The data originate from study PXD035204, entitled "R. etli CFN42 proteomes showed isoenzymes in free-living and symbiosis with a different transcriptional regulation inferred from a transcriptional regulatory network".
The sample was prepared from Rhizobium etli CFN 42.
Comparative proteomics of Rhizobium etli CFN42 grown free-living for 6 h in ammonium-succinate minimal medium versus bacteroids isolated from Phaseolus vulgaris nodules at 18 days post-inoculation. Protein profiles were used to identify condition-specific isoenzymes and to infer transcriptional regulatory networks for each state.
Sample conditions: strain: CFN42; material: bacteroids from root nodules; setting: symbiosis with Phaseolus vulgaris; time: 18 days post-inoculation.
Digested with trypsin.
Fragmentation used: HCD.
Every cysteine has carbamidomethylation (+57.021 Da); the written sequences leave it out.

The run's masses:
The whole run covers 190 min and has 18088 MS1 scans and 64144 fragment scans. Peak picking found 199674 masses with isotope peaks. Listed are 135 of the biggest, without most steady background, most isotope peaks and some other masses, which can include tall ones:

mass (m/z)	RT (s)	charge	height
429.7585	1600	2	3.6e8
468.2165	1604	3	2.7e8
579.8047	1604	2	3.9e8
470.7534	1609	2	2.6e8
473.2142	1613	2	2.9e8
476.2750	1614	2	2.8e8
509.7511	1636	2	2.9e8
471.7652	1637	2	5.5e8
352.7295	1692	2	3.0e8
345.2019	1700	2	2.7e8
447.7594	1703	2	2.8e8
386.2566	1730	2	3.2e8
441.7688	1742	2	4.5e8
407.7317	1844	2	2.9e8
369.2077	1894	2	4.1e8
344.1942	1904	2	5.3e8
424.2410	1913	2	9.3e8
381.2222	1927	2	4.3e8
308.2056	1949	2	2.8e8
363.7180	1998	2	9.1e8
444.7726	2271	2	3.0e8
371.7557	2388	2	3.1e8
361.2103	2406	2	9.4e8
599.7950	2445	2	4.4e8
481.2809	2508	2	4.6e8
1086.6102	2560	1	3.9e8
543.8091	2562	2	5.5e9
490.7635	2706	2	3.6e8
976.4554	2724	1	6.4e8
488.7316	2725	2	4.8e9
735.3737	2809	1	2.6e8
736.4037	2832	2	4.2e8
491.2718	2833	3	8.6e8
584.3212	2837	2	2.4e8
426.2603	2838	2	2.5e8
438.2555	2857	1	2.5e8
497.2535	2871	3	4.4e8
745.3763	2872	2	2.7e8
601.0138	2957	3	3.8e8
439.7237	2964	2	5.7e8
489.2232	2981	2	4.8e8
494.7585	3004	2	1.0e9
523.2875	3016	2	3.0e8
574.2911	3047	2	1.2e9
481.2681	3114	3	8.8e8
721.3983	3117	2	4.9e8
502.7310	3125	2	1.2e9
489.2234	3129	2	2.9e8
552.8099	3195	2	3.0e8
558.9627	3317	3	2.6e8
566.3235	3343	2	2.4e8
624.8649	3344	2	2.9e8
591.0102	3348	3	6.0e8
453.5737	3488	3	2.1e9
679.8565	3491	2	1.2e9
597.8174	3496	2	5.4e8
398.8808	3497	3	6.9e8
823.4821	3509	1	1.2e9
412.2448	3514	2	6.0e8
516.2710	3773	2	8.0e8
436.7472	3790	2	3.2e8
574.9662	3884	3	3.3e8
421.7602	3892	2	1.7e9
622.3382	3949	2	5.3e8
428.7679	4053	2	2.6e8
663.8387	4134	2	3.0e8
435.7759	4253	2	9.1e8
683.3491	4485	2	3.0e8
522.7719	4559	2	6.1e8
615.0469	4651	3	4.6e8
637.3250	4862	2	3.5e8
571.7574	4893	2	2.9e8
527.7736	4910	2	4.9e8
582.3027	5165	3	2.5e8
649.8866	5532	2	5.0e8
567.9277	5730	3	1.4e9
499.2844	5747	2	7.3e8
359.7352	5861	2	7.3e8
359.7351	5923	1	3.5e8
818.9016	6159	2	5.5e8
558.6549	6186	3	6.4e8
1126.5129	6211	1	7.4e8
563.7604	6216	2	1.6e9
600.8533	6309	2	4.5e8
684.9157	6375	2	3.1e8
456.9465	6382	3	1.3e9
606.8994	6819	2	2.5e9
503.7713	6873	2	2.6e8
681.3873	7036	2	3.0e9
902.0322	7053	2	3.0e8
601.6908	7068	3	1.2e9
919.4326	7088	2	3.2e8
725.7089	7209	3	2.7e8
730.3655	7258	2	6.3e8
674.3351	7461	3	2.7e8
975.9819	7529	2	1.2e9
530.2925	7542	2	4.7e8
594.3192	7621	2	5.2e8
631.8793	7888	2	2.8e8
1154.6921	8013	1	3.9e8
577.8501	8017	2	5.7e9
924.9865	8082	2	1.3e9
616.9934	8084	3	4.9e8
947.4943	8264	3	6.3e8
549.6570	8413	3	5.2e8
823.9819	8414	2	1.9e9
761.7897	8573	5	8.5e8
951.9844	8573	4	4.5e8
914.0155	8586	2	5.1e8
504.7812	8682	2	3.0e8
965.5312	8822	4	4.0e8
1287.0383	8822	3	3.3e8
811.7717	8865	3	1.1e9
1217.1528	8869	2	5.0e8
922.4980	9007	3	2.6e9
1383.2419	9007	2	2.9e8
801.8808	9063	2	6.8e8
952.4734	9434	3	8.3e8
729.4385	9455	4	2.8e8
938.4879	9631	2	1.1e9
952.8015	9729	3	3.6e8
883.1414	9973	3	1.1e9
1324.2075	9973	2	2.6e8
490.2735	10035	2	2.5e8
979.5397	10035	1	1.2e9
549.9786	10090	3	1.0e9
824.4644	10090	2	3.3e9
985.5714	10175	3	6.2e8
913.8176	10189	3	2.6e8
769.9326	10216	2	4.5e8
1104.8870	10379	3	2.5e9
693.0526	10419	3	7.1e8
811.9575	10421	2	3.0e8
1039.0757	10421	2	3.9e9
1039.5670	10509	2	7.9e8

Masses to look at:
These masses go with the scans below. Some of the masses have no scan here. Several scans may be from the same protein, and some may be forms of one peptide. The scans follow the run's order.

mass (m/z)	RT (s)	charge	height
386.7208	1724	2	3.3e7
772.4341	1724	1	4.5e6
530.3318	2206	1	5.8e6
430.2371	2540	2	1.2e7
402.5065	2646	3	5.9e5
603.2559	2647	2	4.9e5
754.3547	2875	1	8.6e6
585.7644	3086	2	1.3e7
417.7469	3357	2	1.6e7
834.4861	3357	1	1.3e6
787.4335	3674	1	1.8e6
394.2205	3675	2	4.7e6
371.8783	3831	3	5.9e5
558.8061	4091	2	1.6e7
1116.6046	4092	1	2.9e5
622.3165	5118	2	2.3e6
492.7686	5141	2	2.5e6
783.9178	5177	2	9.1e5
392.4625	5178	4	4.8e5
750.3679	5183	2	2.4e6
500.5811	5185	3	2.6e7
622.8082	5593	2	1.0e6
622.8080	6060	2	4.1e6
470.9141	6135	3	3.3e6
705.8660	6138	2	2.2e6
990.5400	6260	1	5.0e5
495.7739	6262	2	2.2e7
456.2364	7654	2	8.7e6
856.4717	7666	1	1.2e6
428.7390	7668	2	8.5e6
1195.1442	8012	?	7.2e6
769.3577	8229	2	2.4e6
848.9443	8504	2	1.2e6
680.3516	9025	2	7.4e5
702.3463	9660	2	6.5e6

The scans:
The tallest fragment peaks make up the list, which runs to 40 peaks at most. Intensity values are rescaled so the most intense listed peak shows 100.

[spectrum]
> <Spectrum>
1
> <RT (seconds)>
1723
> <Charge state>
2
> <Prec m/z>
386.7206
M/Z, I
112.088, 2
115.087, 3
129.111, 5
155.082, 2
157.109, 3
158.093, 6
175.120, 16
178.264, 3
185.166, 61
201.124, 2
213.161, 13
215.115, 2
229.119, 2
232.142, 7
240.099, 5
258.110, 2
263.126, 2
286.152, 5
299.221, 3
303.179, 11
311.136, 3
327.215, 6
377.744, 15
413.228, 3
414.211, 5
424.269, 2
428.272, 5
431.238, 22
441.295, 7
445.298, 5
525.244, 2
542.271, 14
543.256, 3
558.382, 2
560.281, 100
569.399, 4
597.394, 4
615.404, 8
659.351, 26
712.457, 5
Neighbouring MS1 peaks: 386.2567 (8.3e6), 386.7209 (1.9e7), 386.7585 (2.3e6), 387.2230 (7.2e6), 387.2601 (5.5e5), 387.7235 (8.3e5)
Peptide: LVEQAGR [near certain]
Source protein: Oxidoreductase protein, short-chain dehydrogenase reductase (SDR)family (RHE_PE00299, Q2K0T9)
Marked peaks: y1 +R = 175.12, y2 +G = 232.14, y3 +A = 303.18, y4 +Q = 431.24, y5 +E = 560.28, y6 +V = 659.35, b2 +LV = 213.16, y1-H2O = 157.11, y1-NH3 = 158.09, y2-NH3 = 215.12, y3-NH3 = 286.15, y4-H2O = 413.23, y4-NH3 = 414.21, y5-H2O = 542.27, y5-NH3 = 543.26, a2 = 185.17, internal VE-CO = 201.12, internal VE = 229.12, internal EQ-H2O = 240.10, internal EQ = 258.11, R-NH3 immonium = 112.09

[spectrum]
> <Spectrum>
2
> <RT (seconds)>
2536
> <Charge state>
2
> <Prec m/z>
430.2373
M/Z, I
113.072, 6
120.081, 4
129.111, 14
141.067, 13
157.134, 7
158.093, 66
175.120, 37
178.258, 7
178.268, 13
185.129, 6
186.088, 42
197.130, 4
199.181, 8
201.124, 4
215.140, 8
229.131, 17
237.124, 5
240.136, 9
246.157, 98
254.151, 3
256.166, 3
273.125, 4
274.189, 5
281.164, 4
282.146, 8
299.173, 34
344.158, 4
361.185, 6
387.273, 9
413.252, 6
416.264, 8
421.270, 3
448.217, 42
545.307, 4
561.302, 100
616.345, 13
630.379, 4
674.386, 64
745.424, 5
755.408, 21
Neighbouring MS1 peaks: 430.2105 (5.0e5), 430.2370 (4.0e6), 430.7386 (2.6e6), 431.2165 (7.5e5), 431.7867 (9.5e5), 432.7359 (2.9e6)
Peptide: NAIISDAR [near certain]
Source protein: Endolytic murein transglycosylase (mltG, Q2KA87)
Marked peaks: y1 +R = 175.12, y2 +A = 246.16, y3 +D = 361.19, y4 +S = 448.22, y5 +I = 561.30, y6 +I = 674.39, y7 +A = 745.42, b2 +NA = 186.09, b3 +I = 299.17, y2-NH3 = 229.13, y3-NH3 = 344.16, b3-H2O = 281.16, b3-NH3 = 282.15, a2 = 158.09, internal AI-CO = 157.13, internal AI = 185.13, internal IS = 201.12

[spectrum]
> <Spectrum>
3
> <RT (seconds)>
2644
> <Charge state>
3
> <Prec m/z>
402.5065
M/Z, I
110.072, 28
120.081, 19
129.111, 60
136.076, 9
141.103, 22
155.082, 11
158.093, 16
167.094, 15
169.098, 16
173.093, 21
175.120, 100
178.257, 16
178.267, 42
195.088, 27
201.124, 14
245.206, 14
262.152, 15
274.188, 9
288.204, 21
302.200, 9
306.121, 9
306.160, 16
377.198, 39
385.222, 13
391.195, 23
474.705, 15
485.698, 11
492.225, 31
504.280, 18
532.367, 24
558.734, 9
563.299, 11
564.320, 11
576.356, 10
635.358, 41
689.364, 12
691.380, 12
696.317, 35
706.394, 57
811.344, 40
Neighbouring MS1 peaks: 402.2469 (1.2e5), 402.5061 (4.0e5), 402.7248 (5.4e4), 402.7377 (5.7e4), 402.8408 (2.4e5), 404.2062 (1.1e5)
Peptide: AEGHDGFDAMR [near certain]
Source protein: Uncharacterized protein (RHE_CH01985, Q2K8R6)
Marked peaks: y1 +R = 175.12, y2 +M = 306.16, y3 +A = 377.20, y4 +D = 492.23, y6 +GF = 696.32, y7 +D = 811.34, y8++ +H = 474.71, y1-NH3 = 158.09, y10-H2O++ = 558.73, a2 = 173.09, internal GH-CO = 167.09, internal GH = 195.09, H immonium = 110.07, F immonium = 120.08

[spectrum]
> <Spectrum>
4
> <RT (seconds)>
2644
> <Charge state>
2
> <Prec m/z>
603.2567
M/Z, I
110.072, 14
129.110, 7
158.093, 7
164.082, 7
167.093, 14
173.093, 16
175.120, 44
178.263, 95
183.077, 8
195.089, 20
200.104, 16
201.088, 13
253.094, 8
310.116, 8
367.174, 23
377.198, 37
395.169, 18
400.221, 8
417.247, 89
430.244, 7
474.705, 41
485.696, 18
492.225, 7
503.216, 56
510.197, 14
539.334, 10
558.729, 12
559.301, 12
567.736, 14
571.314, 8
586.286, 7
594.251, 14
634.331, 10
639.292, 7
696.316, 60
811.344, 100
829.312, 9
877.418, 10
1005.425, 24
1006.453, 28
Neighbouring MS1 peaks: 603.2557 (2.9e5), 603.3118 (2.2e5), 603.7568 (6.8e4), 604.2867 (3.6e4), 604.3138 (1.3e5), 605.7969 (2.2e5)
The same neutral mass as scan 3, in a different charge state and at about the same time. Recurring here: that scan's y1, y3, y4, y6, y7 and y8++.
Peptide: AEGHDGFDAMR [near certain]
Source protein: Uncharacterized protein (RHE_CH01985, Q2K8R6)
Marked peaks: y1 +R = 175.12, y3 +AM = 377.20, y4 +D = 492.23, y5 +F = 639.29, y6 +G = 696.32, y7 +D = 811.34, y8++ +H = 474.71, y9 +G = 1005.43, y9++ = 503.22, y10++ +E = 567.74, b2 +AE = 201.09, b4 +GH = 395.17, b5 +D = 510.20, b8 +GFD = 829.31, y1-NH3 = 158.09, y10-H2O++ = 558.73, b2-H2O = 183.08, a2 = 173.09, a4 = 367.17, prec-H2O++ = 594.25, internal GH-CO = 167.09, internal GH = 195.09, internal HD = 253.09, internal GHD = 310.12, H immonium = 110.07

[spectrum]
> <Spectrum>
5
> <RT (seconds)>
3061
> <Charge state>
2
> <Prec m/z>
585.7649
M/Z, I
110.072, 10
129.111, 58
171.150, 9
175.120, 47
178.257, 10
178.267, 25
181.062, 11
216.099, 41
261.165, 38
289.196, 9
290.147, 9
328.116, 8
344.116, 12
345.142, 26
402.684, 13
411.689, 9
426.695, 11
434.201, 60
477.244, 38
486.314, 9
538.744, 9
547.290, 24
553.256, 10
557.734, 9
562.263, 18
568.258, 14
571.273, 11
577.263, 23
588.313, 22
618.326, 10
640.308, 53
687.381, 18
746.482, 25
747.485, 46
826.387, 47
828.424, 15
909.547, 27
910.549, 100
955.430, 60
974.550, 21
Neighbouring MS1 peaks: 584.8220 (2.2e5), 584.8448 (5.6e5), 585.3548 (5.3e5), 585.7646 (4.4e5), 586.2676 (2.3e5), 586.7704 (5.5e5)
Peptide: SQEWYGGTSR [near certain]
Source protein: Dihydroxy-acid dehydratase protein (ilvDch2, Q2K5G0)
Marked peaks: y1 +R = 175.12, y5 = 477.24, y6 +Y = 640.31, y7 +W = 826.39, y8 +E = 955.43, b2 +SQ = 216.10, b3 +E = 345.14, b3-NH3 = 328.12

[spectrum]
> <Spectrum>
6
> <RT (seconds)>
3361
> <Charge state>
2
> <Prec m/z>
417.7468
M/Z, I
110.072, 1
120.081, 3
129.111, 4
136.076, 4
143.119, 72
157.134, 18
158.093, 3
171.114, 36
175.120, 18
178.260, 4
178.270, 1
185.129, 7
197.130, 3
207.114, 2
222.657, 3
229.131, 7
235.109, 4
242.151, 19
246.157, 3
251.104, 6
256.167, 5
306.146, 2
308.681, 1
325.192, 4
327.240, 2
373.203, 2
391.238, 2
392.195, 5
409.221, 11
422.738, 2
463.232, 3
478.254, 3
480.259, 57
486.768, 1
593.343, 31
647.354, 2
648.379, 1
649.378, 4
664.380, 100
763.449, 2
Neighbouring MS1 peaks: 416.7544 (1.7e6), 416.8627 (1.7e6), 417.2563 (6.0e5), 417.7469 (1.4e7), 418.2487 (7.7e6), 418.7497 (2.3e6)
Peptide: AVAIAYAR [near certain]
Source protein: Oxidoreductase protein, short-chain dehydrogenase reductase (SDR)family (RHE_PE00299, Q2K0T9)
Marked peaks: y1 +R = 175.12, y2 +A = 246.16, y3 +Y = 409.22, y4 +A = 480.26, y5 +I = 593.34, y6 +A = 664.38, y7 +V = 763.45, b2 +AV = 171.11, b3 +A = 242.15, y1-NH3 = 158.09, y2-NH3 = 229.13, y3-NH3 = 392.20, y4-NH3 = 463.23, y6-NH3 = 647.35, a2 = 143.12, internal AI-CO = 157.13, internal AI = 185.13, internal AY-CO = 207.11, internal AY = 235.11, internal AIA = 256.17, internal AYA = 306.15, Y immonium = 136.08

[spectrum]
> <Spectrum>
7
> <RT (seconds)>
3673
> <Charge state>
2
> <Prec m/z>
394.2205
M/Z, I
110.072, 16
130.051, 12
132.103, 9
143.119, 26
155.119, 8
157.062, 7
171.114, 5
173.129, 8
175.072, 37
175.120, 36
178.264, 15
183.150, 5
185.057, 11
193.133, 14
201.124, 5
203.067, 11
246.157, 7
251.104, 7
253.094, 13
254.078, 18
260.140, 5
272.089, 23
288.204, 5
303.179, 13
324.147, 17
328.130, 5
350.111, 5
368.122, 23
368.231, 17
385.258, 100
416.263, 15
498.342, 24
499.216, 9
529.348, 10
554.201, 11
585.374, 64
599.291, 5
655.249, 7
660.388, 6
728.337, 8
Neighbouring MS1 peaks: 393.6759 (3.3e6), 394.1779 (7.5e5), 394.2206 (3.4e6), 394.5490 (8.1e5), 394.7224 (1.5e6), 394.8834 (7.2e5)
Peptide: DSSLPLR [near certain]
Source protein: Endolytic murein transglycosylase (mltG, Q2KA87)
Marked peaks: y1 +R = 175.12, y2 +L = 288.20, y3 +P = 385.26, y4 +L = 498.34, y5 +S = 585.37, b2 +DS = 203.07, y3-NH3 = 368.23, b2-H2O = 185.06, b3-H2O = 272.09, a2 = 175.07, internal SL-CO = 173.13, internal SL = 201.12

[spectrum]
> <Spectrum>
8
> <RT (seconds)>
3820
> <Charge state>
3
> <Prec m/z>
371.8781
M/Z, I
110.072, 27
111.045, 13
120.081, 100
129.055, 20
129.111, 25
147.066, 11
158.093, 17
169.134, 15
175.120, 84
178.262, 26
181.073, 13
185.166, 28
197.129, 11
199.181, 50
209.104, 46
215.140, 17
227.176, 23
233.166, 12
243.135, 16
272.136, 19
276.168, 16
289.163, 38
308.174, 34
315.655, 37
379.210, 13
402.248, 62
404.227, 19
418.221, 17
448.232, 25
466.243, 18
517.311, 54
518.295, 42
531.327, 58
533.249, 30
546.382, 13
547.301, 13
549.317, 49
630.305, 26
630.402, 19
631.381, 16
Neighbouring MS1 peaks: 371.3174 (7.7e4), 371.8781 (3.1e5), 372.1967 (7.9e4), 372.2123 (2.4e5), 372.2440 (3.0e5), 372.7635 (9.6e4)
Peptide: AHVASVFLNR [near certain]
Source protein: Endolytic murein transglycosylase (mltG, Q2KA87)
Marked peaks: y1 +R = 175.12, y2 +N = 289.16, y3 +L = 402.25, y4 +F = 549.32, b2 +AH = 209.10, b3 +V = 308.17, b4 +A = 379.21, b5 +S = 466.24, y1-NH3 = 158.09, y2-NH3 = 272.14, b5-H2O = 448.23, b6-H2O = 547.30, b8-H2O++ = 404.23, H immonium = 110.07, F immonium = 120.08

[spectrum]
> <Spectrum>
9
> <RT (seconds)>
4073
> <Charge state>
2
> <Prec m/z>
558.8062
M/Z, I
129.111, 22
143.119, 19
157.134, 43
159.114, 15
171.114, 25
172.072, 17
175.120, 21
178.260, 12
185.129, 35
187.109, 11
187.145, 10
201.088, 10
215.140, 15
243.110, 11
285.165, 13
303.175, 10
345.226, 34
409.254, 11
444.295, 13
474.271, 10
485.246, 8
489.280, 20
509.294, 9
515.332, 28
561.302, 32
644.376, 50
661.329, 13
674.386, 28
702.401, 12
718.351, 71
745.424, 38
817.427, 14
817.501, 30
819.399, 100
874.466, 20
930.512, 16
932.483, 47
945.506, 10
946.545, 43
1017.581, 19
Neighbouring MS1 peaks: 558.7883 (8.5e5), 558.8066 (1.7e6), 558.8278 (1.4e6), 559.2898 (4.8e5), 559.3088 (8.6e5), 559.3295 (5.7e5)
Peptide: AIITGGDSGIGR [near certain]
Source protein: Oxidoreductase protein, short-chain dehydrogenase reductase (SDR)family (RHE_PE00299, Q2K0T9)
Marked peaks: y1 +R = 175.12, y3 +IG = 345.23, y5 +SG = 489.28, y7 +GD = 661.33, y8 +G = 718.35, y9 +T = 819.40, y10 +I = 932.48, b2 +AI = 185.13, a2 = 157.13
Likely also present: GNAEALSLADR/2 at m/z 558.79, with b2 = 172.07, b3 = 243.11, y4 = 474.27, y5 = 561.30, y6 = 674.39, y7 = 745.42, y8 = 874.47, y9 = 945.51

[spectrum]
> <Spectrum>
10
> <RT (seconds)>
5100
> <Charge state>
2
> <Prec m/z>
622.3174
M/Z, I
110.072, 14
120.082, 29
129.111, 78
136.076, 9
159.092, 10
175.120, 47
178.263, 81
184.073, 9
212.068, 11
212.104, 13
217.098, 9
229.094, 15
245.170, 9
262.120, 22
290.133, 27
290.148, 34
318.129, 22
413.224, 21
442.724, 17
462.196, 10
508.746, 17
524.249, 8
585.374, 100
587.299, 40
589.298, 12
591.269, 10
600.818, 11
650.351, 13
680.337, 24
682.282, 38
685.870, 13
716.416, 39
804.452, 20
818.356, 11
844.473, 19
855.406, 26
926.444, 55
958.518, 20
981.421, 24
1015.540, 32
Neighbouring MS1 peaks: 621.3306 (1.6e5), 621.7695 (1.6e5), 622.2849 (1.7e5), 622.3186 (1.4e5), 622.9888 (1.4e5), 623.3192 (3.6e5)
Peptide: NNGNQMPSLLR [near certain]
Source protein: Probable molecular chaperone small heat shock protein, hsp20 family (RHE_CH01245, Q2KAT6)
Marked peaks: y1 +R = 175.12, y5 = 585.37, y6 +M = 716.42, y7 +Q = 844.47, y8 +N = 958.52, y9 +G = 1015.54, b2 +NN = 229.09, b2-NH3 = 212.07

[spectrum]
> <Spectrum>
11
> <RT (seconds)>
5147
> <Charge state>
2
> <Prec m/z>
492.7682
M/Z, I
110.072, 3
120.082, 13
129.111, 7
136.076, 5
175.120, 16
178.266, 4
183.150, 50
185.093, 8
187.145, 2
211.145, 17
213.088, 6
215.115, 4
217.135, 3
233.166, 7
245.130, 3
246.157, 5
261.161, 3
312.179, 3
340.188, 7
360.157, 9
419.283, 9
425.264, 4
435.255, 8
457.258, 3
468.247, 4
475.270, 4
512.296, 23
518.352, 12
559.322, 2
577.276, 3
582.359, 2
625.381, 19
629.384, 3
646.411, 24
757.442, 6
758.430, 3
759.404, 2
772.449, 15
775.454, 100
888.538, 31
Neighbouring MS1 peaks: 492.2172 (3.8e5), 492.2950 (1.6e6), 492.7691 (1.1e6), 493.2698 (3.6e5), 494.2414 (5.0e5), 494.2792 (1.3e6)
Peptide: DPFLSLHR [near certain]
Source protein: Probable molecular chaperone small heat shock protein, hsp20 family (RHE_CH01245, Q2KAT6)
Marked peaks: y1 +R = 175.12, y2 +H = 312.18, y3 +L = 425.26, y4 +S = 512.30, y5 +L = 625.38, y6 +F = 772.45, y7++ +P = 435.26, b2 +DP = 213.09, b3 +F = 360.16, a2 = 185.09, H immonium = 110.07, F immonium = 120.08

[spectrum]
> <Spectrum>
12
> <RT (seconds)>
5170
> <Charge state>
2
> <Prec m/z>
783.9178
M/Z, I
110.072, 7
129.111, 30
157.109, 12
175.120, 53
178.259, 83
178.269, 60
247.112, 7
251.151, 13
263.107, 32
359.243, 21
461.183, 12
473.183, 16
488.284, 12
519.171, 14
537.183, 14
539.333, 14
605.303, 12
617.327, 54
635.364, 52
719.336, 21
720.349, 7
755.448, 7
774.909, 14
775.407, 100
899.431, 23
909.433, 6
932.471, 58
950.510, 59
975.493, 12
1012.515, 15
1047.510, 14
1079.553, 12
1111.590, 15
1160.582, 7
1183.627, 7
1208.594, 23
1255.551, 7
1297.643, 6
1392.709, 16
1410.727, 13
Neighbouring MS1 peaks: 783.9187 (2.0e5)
Peptide: RLHLDISDEELAR [near certain]
Source protein: Dihydroxy-acid dehydratase protein (ilvDch2, Q2K5G0)
Marked peaks: y1 +R = 175.12, y3 +LA = 359.24, y4 +E = 488.28, y5 +E = 617.33, y8 +ISD = 932.47, y10 +LD = 1160.58, y11 +H = 1297.64, y12 +L = 1410.73, b5 = 635.36, b8 +ISD = 950.51, b9 +E = 1079.55, b10 +E = 1208.59, b12 +LA = 1392.71, y1-H2O = 157.11, prec-H2O++ = 774.91, prec-NH3++ = 775.41, internal LH = 251.15, H immonium = 110.07

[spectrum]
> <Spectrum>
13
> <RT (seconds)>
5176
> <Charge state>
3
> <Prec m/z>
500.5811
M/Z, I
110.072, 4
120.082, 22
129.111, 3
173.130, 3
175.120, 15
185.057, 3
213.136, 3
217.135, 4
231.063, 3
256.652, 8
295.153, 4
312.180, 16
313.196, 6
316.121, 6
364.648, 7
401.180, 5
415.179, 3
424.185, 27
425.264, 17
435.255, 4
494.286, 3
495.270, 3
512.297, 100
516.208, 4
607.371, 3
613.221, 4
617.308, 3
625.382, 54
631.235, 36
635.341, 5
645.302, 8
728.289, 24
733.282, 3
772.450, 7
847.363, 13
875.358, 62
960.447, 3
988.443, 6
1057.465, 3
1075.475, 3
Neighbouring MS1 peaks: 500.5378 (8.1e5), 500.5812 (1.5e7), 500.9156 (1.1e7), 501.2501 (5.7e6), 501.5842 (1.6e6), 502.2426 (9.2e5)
Relative to scan 11, the neutral mass is about 515.20 Da heavier. Shared peaks include that scan's y1, y2, y3, y4, y5, y6 and y7++. Moved by the same mass: that scan's b2 to 728.29 (b6 here), b3 to 875.36 (b7 here).
Peptide: DDERDPFLSLHR [near certain]
Source protein: Probable molecular chaperone small heat shock protein, hsp20 family (RHE_CH01245, Q2KAT6)
Marked peaks: y1 +R = 175.12, y2 +H = 312.18, y3 +L = 425.26, y3++ = 213.14, y4 +S = 512.30, y4++ = 256.65, y5 +L = 625.38, y5++ = 313.20, y6 +F = 772.45, y7++ +P = 435.26, y10++ +ERD = 635.34, b2 +DD = 231.06, b4 +ER = 516.21, b5 +D = 631.24, b5++ = 316.12, b6 +P = 728.29, b6++ = 364.65, b7 +F = 875.36, b8 +L = 988.44, b9 +S = 1075.48, y2-NH3 = 295.15, y4-H2O = 494.29, y4-NH3 = 495.27, y5-H2O = 607.37, b5-H2O = 613.22, b9-H2O = 1057.47, a7 = 847.36, a8 = 960.45, internal DER = 401.18, H immonium = 110.07, F immonium = 120.08

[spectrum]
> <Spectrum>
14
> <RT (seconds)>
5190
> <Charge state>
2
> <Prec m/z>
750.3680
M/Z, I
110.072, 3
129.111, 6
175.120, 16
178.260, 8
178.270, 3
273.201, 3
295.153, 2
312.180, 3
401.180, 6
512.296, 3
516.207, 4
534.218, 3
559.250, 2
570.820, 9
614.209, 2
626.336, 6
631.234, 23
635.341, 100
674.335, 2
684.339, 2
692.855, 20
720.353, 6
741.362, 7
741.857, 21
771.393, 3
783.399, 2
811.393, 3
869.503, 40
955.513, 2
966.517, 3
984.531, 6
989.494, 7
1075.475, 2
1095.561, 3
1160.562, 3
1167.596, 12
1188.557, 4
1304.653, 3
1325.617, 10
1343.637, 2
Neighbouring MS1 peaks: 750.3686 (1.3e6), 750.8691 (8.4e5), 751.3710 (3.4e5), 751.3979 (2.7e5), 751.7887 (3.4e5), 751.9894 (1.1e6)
Same neutral mass as scan 13, at another charge and at about the same time. The peaks in common include scan 13's b4, b5, b9, y1, y2, y4 and y10++.
Peptide: DDERDPFLSLHR [near certain]
Source protein: Probable molecular chaperone small heat shock protein, hsp20 family (RHE_CH01245, Q2KAT6)
Marked peaks: y1 +R = 175.12, y2 +H = 312.18, y4 +SL = 512.30, y7 +PFL = 869.50, y8 +D = 984.53, y9++ +R = 570.82, y10++ +E = 635.34, y11++ +D = 692.86, b4 = 516.21, b5 +D = 631.23, b9 = 1075.48, b10 +L = 1188.56, b11 +H = 1325.62, y2-NH3 = 295.15, y8-H2O = 966.52, y10-H2O++ = 626.34, y11-NH3++ = 684.34, b5-NH3 = 614.21, a10 = 1160.56, prec-H2O++ = 741.36, prec-NH3++ = 741.86, internal DER = 401.18, H immonium = 110.07

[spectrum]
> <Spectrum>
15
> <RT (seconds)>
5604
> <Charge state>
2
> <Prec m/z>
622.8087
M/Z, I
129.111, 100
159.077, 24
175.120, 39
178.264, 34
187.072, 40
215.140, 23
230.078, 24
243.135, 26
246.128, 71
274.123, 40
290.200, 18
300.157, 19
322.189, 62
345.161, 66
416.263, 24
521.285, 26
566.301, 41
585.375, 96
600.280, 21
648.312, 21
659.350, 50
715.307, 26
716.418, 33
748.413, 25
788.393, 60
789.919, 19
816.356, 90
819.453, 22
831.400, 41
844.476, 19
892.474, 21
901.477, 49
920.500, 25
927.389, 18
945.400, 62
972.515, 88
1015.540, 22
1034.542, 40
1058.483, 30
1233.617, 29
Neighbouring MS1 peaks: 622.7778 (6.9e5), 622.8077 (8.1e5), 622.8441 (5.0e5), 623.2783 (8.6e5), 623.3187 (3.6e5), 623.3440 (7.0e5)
Against scan 10, the neutral mass is about 0.98 Da heavier. Recurring here: scan 10's y1, y5, y6, y7 and y9. Shifted by that mass: that scan's b2 to 230.08.
Peptide: NN[Deamidated]GNQMPSLLR [very likely] / N[Deamidated]NGNQMPSLLR [long shot]
These differ only in where the modification sits.
Source protein: Probable molecular chaperone small heat shock protein, hsp20 family (RHE_CH01245, Q2KAT6)
Marked peaks, assuming the first: y1 +R = 175.12, y5 = 585.38, y6 +M = 716.42, y7 +Q = 844.48, y9 +GN = 1015.54, b2 +NN[Deamidated] = 230.08

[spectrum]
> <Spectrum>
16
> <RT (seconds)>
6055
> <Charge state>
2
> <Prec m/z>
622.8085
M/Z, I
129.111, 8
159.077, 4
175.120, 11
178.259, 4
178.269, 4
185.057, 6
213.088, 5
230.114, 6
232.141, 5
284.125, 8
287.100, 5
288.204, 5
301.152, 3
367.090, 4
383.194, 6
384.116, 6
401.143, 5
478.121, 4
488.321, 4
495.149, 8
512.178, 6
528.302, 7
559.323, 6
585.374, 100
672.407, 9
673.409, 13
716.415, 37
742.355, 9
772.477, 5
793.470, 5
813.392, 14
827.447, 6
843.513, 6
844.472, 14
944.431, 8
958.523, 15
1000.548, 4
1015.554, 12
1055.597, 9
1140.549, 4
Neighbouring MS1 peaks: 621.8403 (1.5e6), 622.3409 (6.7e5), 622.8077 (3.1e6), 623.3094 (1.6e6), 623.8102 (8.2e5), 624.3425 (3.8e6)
The same precursor as scan 15, but 8 min later. Shared peaks include scan 15's y1, y5, y6 and y7.
Peptide: NN[Deamidated]GNQMPSLLR [very likely] / N[Deamidated]NGNQMPSLLR [long shot]
These differ only in where the modification sits.
Source protein: Probable molecular chaperone small heat shock protein, hsp20 family (RHE_CH01245, Q2KAT6)
Marked peaks, assuming the first: y1 +R = 175.12, y2 +L = 288.20, y4 +SL = 488.32, y5 +P = 585.37, y6 +M = 716.42, y7 +Q = 844.47, y8 +N = 958.52, b3 +NN[Deamidated]G = 287.10, b4 +N = 401.14, y7-NH3 = 827.45, b4-NH3 = 384.12, b5-NH3 = 512.18

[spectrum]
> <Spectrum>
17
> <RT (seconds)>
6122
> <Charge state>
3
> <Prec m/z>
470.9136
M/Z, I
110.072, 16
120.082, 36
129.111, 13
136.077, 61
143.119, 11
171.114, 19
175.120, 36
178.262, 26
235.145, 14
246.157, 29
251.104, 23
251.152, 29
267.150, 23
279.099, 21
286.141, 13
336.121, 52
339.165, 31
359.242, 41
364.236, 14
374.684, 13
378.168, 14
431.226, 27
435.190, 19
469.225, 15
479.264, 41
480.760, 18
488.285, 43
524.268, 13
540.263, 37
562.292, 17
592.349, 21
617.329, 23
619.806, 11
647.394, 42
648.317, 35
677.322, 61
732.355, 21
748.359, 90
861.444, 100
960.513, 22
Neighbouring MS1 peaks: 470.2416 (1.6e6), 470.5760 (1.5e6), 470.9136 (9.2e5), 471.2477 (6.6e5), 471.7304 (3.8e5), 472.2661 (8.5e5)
Compared with scan 12, the neutral mass is about 156.10 Da lighter. Shared peaks include that scan's y1, y3, y4 and y5. Moved by the same mass: that scan's b5 to 479.26 (b4 here).
Peptide: LHLDISDEELAR [near certain]
Source protein: Dihydroxy-acid dehydratase protein (ilvDch2, Q2K5G0)
Marked peaks: y1 +R = 175.12, y2 +A = 246.16, y3 +L = 359.24, y4 +E = 488.29, y5 +E = 617.33, y6 +D = 732.36, b2 +LH = 251.15, b3 +L = 364.24, b4 +D = 479.26, b5 +I = 592.35, H immonium = 110.07
Likely also present: LGDYVLAHAYMR/3 at m/z 470.24, with b2 = 171.11, b3 = 286.14, y3 = 469.23, y4 = 540.26, y5 = 677.32, y6 = 748.36, y7 = 861.44, y8 = 960.51

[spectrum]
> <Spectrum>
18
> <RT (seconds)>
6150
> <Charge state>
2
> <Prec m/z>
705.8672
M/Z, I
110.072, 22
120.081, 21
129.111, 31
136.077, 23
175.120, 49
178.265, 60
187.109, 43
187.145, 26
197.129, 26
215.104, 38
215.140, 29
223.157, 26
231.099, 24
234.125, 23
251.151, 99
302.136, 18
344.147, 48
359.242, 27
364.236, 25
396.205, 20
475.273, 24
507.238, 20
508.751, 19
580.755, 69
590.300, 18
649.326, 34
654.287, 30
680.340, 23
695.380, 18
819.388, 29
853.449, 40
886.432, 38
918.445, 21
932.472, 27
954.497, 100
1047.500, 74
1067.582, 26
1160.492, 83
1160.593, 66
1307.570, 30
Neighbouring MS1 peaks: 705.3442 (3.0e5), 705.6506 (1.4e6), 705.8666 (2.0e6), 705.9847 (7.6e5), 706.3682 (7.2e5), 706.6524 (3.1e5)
Same neutral mass as scan 17, in a different charge state and at about the same time. Recurring here: that scan's b2, b3, y1 and y3.
Peptide: LHLDISDEELAR [near certain]
Source protein: Dihydroxy-acid dehydratase protein (ilvDch2, Q2K5G0)
Marked peaks: y1 +R = 175.12, y3 +LA = 359.24, y7 = 819.39, y8 +I = 932.47, y9 +D = 1047.50, y10 +L = 1160.59, y11++ +H = 649.33, b2 +LH = 251.15, b3 +L = 364.24, a2 = 223.16, H immonium = 110.07

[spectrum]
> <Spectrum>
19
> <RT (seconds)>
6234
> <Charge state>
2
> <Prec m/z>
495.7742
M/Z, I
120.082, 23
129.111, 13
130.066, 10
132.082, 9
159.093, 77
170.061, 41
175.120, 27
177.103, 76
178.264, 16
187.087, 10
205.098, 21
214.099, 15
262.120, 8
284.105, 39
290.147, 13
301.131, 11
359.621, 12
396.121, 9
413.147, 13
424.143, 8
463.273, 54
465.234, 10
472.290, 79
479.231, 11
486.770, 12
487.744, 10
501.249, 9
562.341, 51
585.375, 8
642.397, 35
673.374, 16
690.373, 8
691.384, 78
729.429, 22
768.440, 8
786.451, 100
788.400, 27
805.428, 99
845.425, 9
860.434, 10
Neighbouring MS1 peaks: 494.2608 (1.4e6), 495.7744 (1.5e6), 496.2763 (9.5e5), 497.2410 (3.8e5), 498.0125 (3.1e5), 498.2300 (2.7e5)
Peptide: GFGSGLPSLR [near certain]
Source protein: Probable molecular chaperone small heat shock protein, hsp20 family (RHE_CH01245, Q2KAT6)
Marked peaks: y1 +R = 175.12, y4 +PSL = 472.29, y5 +L = 585.38, y6 +G = 642.40, y7 +S = 729.43, y8 +G = 786.45, b2 +GF = 205.10, b3 +G = 262.12, y8-H2O = 768.44, b2-H2O = 187.09, b6-H2O = 501.25, a2 = 177.10, prec-H2O++ = 486.77, F immonium = 120.08

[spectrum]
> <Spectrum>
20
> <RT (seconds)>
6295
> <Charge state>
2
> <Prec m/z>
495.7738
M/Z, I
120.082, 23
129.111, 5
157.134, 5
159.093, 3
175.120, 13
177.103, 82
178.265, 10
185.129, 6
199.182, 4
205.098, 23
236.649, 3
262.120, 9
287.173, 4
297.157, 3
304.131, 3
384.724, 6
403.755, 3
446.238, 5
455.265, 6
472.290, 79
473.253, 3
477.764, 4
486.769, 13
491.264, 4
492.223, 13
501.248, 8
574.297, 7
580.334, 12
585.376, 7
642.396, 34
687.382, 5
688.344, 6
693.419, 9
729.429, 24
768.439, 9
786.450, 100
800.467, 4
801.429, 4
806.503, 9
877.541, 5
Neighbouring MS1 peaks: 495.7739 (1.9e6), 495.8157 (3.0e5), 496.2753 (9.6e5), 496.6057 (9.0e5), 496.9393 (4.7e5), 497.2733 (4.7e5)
The same precursor as scan 19. Recurring here: that scan's b2, b3, y1, y4, y5, y6, y7 and y8.
Peptide: GFGSGLPSLR [near certain]
Source protein: Probable molecular chaperone small heat shock protein, hsp20 family (RHE_CH01245, Q2KAT6)
Marked peaks: y1 +R = 175.12, y4 +PSL = 472.29, y5 +L = 585.38, y6 +G = 642.40, y7 +S = 729.43, y8 +G = 786.45, b2 +GF = 205.10, b3 +G = 262.12, y4-NH3 = 455.27, y8-H2O = 768.44, y8-H2O++ = 384.72, b6-H2O = 501.25, a2 = 177.10, prec-H2O++ = 486.77, F immonium = 120.08

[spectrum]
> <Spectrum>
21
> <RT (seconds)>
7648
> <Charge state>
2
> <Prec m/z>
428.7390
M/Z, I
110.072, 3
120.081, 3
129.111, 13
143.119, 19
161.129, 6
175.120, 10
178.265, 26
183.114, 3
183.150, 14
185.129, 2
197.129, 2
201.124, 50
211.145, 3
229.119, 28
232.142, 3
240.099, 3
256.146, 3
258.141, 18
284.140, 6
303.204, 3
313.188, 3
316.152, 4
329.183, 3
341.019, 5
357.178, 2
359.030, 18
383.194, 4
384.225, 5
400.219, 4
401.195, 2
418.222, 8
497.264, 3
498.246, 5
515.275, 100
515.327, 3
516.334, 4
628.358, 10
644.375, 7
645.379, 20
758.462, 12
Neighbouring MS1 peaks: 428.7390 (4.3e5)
Peptide: DLIPWGR [near certain]
Source protein: Probable molecular chaperone small heat shock protein, hsp20 family (RHE_CH01245, Q2KAT6)
Marked peaks: y1 +R = 175.12, y2 +G = 232.14, y3 +W = 418.22, y4 +P = 515.28, y4++ = 258.14, y5 +I = 628.36, b2 +DL = 229.12, y3-NH3 = 401.20, y4-H2O = 497.26, y4-NH3 = 498.25, a2 = 201.12, internal IP-CO = 183.15, internal IP = 211.15, internal PW-CO = 256.15, internal PW = 284.14

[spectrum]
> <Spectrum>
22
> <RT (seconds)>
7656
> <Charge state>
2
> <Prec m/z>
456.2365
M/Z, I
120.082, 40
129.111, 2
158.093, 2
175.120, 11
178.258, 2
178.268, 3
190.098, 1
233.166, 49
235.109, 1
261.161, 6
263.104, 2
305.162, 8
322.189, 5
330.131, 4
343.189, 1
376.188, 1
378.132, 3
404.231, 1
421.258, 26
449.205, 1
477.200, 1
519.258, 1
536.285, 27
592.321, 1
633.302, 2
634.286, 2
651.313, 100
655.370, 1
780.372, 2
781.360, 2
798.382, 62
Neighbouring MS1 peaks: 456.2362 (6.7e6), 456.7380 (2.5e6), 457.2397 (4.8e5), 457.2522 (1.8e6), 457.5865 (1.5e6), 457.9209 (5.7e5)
Peptide: LFDDVFR [near certain]
Source protein: Probable molecular chaperone small heat shock protein, hsp20 family (RHE_CH01245, Q2KAT6)
Marked peaks: y1 +R = 175.12, y2 +F = 322.19, y3 +V = 421.26, y4 +D = 536.29, y5 +D = 651.31, y6 +F = 798.38, b2 +LF = 261.16, b3 +D = 376.19, y1-NH3 = 158.09, y2-NH3 = 305.16, y3-NH3 = 404.23, y4-NH3 = 519.26, y5-H2O = 633.30, y5-NH3 = 634.29, y6-H2O = 780.37, y6-NH3 = 781.36, a2 = 233.17, internal FD-CO = 235.11, internal FD = 263.10, internal DDV = 330.13, internal FDD = 378.13, internal FDDV = 477.20, F immonium = 120.08

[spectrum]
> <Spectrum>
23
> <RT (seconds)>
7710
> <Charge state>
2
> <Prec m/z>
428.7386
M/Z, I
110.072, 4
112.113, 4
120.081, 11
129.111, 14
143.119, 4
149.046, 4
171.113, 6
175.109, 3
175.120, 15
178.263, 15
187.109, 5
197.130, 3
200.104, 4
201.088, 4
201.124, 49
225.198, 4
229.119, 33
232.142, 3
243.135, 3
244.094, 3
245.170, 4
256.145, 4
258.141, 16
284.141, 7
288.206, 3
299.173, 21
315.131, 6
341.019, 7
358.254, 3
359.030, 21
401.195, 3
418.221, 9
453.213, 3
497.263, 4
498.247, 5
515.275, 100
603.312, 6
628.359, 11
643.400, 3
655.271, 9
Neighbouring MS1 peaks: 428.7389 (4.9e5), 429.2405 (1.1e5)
The same precursor as scan 21. Recurring here: scan 21's b2, y1, y2, y3, y4, y4++ and y5.
Peptide: DLIPWGR [near certain]
Source protein: Probable molecular chaperone small heat shock protein, hsp20 family (RHE_CH01245, Q2KAT6)
Marked peaks: y1 +R = 175.12, y2 +G = 232.14, y3 +W = 418.22, y4 +P = 515.28, y4++ = 258.14, y5 +I = 628.36, b2 +DL = 229.12, y3-NH3 = 401.20, y4-H2O = 497.26, y4-NH3 = 498.25, a2 = 201.12, internal PW-CO = 256.15, internal PW = 284.14

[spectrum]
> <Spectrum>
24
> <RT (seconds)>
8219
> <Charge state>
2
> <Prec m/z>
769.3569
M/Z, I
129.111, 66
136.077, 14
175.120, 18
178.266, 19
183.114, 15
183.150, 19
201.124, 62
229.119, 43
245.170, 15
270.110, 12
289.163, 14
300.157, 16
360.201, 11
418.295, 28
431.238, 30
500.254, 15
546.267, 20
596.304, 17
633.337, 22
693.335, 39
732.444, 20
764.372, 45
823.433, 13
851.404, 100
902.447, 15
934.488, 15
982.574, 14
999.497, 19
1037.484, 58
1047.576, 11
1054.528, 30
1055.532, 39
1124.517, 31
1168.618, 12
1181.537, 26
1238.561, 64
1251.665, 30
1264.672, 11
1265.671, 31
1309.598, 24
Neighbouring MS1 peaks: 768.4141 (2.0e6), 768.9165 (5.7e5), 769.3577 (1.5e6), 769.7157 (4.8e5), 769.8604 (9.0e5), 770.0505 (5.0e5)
Peptide: DLAGGSWSAFDAAGGR [near certain]
Source protein: Uncharacterized protein (RHE_CH01985, Q2K8R6)
Marked peaks: y1 +R = 175.12, y3 +GG = 289.16, y4 +A = 360.20, y5 +A = 431.24, y6 +D = 546.27, y7 +F = 693.34, y8 +A = 764.37, y9 +S = 851.40, y10 +W = 1037.48, y11 +S = 1124.52, y12 +G = 1181.54, y13 +G = 1238.56, y14 +A = 1309.60, b2 +DL = 229.12, b3 +A = 300.16, a2 = 201.12

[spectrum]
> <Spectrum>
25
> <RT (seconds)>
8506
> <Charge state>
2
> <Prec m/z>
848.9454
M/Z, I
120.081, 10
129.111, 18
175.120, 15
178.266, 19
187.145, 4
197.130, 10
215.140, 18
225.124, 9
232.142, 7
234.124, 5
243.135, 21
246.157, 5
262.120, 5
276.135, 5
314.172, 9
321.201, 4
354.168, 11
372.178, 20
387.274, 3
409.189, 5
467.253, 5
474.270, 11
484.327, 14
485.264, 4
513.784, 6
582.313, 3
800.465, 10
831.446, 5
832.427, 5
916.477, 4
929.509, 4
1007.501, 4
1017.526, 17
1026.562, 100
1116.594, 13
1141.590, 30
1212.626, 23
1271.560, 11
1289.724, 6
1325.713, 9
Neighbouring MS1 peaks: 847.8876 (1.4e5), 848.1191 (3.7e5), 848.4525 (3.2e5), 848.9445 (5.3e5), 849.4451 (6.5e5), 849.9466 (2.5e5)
Peptide: ELELADPEGNEILVR [near certain]
Source protein: Probable aryl-alcohol dehydrogenase protein (RHE_PD00132, Q8KL46)
Marked peaks: y1 +R = 175.12, y3 +LV = 387.27, y7 = 800.47, y8 +E = 929.51, y9 +P = 1026.56, y9++ = 513.78, y10 +D = 1141.59, y11 +A = 1212.63, y12 +L = 1325.71, b2 +EL = 243.14, b3 +E = 372.18, b4 +L = 485.26, b2-H2O = 225.12, b3-H2O = 354.17, b4-H2O = 467.25, a2 = 215.14, internal ELA = 314.17

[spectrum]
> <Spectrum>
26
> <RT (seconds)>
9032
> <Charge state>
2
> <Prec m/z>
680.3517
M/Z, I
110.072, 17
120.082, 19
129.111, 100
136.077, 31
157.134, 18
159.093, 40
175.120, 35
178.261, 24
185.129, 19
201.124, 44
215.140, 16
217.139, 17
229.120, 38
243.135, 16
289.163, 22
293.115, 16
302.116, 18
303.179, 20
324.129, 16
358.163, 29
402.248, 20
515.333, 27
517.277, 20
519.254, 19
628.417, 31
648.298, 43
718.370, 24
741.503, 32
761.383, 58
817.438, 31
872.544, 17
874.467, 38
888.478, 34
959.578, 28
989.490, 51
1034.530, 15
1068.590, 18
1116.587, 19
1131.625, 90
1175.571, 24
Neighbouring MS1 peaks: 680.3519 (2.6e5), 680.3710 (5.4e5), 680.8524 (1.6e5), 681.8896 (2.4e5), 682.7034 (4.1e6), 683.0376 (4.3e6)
Peptide: LAWDLLETDAGR [near certain]
Source protein: Uncharacterized protein (RHE_CH01985, Q2K8R6)
Marked peaks: y1 +R = 175.12, y3 +AG = 303.18, y5 +TD = 519.25, y6 +E = 648.30, y7 +L = 761.38, y8 +L = 874.47, y9 +D = 989.49, y10 +W = 1175.57, b2 +LA = 185.13, a2 = 157.13, W immonium = 159.09

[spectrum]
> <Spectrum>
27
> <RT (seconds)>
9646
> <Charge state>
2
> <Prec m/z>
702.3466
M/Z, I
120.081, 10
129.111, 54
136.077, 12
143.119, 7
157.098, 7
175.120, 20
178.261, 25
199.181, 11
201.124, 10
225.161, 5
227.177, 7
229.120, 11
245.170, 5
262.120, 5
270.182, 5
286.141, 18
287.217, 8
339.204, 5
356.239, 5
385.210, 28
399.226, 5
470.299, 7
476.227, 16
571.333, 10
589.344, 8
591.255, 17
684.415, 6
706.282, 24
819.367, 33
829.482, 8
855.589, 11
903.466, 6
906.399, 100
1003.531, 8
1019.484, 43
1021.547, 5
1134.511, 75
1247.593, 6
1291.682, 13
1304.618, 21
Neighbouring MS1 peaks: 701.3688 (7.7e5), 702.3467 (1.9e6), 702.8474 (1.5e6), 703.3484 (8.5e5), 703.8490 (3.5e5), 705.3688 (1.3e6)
Peptide: VGIDLSLDDWDR [near certain]
Source protein: Dihydroxy-acid dehydratase protein (ilvDch2, Q2K5G0)
Marked peaks: y1 +R = 175.12, y3 +WD = 476.23, y4 +D = 591.26, y5 +D = 706.28, y6 +L = 819.37, y7 +S = 906.40, y8 +L = 1019.48, y9 +D = 1134.51, y10 +I = 1247.59, y11 +G = 1304.62, b2 +VG = 157.10, b3 +I = 270.18, b4 +D = 385.21, internal LS = 201.12, internal ID = 229.12, internal GID = 286.14, internal GIDL = 399.23

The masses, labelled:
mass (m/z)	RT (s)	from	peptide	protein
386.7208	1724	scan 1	LVEQAGR	Oxidoreductase protein, short-chain dehydrogenase reductase (SDR)family (Q2K0T9)
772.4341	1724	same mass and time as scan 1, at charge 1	LVEQAGR	Oxidoreductase protein, short-chain dehydrogenase reductase (SDR)family (Q2K0T9)
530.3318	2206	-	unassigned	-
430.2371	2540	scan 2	NAIISDAR	mltG
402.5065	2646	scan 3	AEGHDGFDAMR	Uncharacterized protein (Q2K8R6)
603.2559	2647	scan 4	AEGHDGFDAMR	Uncharacterized protein (Q2K8R6)
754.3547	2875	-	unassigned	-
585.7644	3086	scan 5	SQEWYGGTSR	ilvDch2
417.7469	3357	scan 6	AVAIAYAR	Oxidoreductase protein, short-chain dehydrogenase reductase (SDR)family (Q2K0T9)
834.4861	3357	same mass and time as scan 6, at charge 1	AVAIAYAR	Oxidoreductase protein, short-chain dehydrogenase reductase (SDR)family (Q2K0T9)
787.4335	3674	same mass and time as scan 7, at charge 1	DSSLPLR	mltG
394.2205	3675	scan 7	DSSLPLR	mltG
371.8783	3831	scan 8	AHVASVFLNR	mltG
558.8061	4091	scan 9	AIITGGDSGIGR	Oxidoreductase protein, short-chain dehydrogenase reductase (SDR)family (Q2K0T9)
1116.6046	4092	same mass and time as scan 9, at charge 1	AIITGGDSGIGR	Oxidoreductase protein, short-chain dehydrogenase reductase (SDR)family (Q2K0T9)
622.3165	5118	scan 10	NNGNQMPSLLR	Probable molecular chaperone small heat shock protein, hsp20 family (Q2KAT6)
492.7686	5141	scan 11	DPFLSLHR	Probable molecular chaperone small heat shock protein, hsp20 family (Q2KAT6)
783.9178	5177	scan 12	RLHLDISDEELAR	ilvDch2
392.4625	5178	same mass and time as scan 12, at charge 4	RLHLDISDEELAR	ilvDch2
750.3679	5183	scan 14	DDERDPFLSLHR	Probable molecular chaperone small heat shock protein, hsp20 family (Q2KAT6)
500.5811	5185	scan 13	DDERDPFLSLHR	Probable molecular chaperone small heat shock protein, hsp20 family (Q2KAT6)
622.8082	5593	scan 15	NN[Deamidated]GNQMPSLLR (site uncertain)	Probable molecular chaperone small heat shock protein, hsp20 family (Q2KAT6)
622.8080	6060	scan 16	NN[Deamidated]GNQMPSLLR (site uncertain)	Probable molecular chaperone small heat shock protein, hsp20 family (Q2KAT6)
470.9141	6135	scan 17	LHLDISDEELAR	ilvDch2
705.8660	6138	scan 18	LHLDISDEELAR	ilvDch2
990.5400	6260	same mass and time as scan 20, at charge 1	GFGSGLPSLR	Probable molecular chaperone small heat shock protein, hsp20 family (Q2KAT6)
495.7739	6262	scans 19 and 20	GFGSGLPSLR	Probable molecular chaperone small heat shock protein, hsp20 family (Q2KAT6)
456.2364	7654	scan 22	LFDDVFR	Probable molecular chaperone small heat shock protein, hsp20 family (Q2KAT6)
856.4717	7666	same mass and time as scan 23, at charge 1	DLIPWGR	Probable molecular chaperone small heat shock protein, hsp20 family (Q2KAT6)
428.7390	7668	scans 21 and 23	DLIPWGR	Probable molecular chaperone small heat shock protein, hsp20 family (Q2KAT6)
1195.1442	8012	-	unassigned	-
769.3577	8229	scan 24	DLAGGSWSAFDAAGGR	Uncharacterized protein (Q2K8R6)
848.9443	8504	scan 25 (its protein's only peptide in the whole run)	ELELADPEGNEILVR	Probable aryl-alcohol dehydrogenase protein (Q8KL46) (rests on one peptide)
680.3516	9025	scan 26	LAWDLLETDAGR	Uncharacterized protein (Q2K8R6)
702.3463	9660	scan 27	VGIDLSLDDWDR	ilvDch2

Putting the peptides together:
- Scans 1, 6 and 9: 3 peptides of Oxidoreductase protein, short-chain dehydrogenase reductase (SDR)family (RHE_PE00299, Q2K0T9). These scans cover residues 45-64 and 86-92 of its 285 residues.
- Scans 2, 7 and 8: 3 peptides of Endolytic murein transglycosylase (mltG, Q2KA87). These scans cover residues 50-57, 174-180 and 203-212 of its 350 residues.
- Scans 3, 4, 24 and 26: 3 peptides of Uncharacterized protein (RHE_CH01985, Q2K8R6). These scans cover residues 28-50 and 242-257 of its 358 residues.
- Scans 5, 12, 17, 18 and 27: 4 peptides of Dihydroxy-acid dehydratase protein (ilvDch2, Q2K5G0). These scans cover residues 13-22, 290-301 and 518-530 of its 579 residues.
- Scans 10, 11, 13, 14, 15, 16, 19, 20, 21, 22 and 23: 6 peptides of Probable molecular chaperone small heat shock protein, hsp20 family (RHE_CH01245, Q2KAT6). These scans cover residues 5-34 and 39-55 of its 169 residues.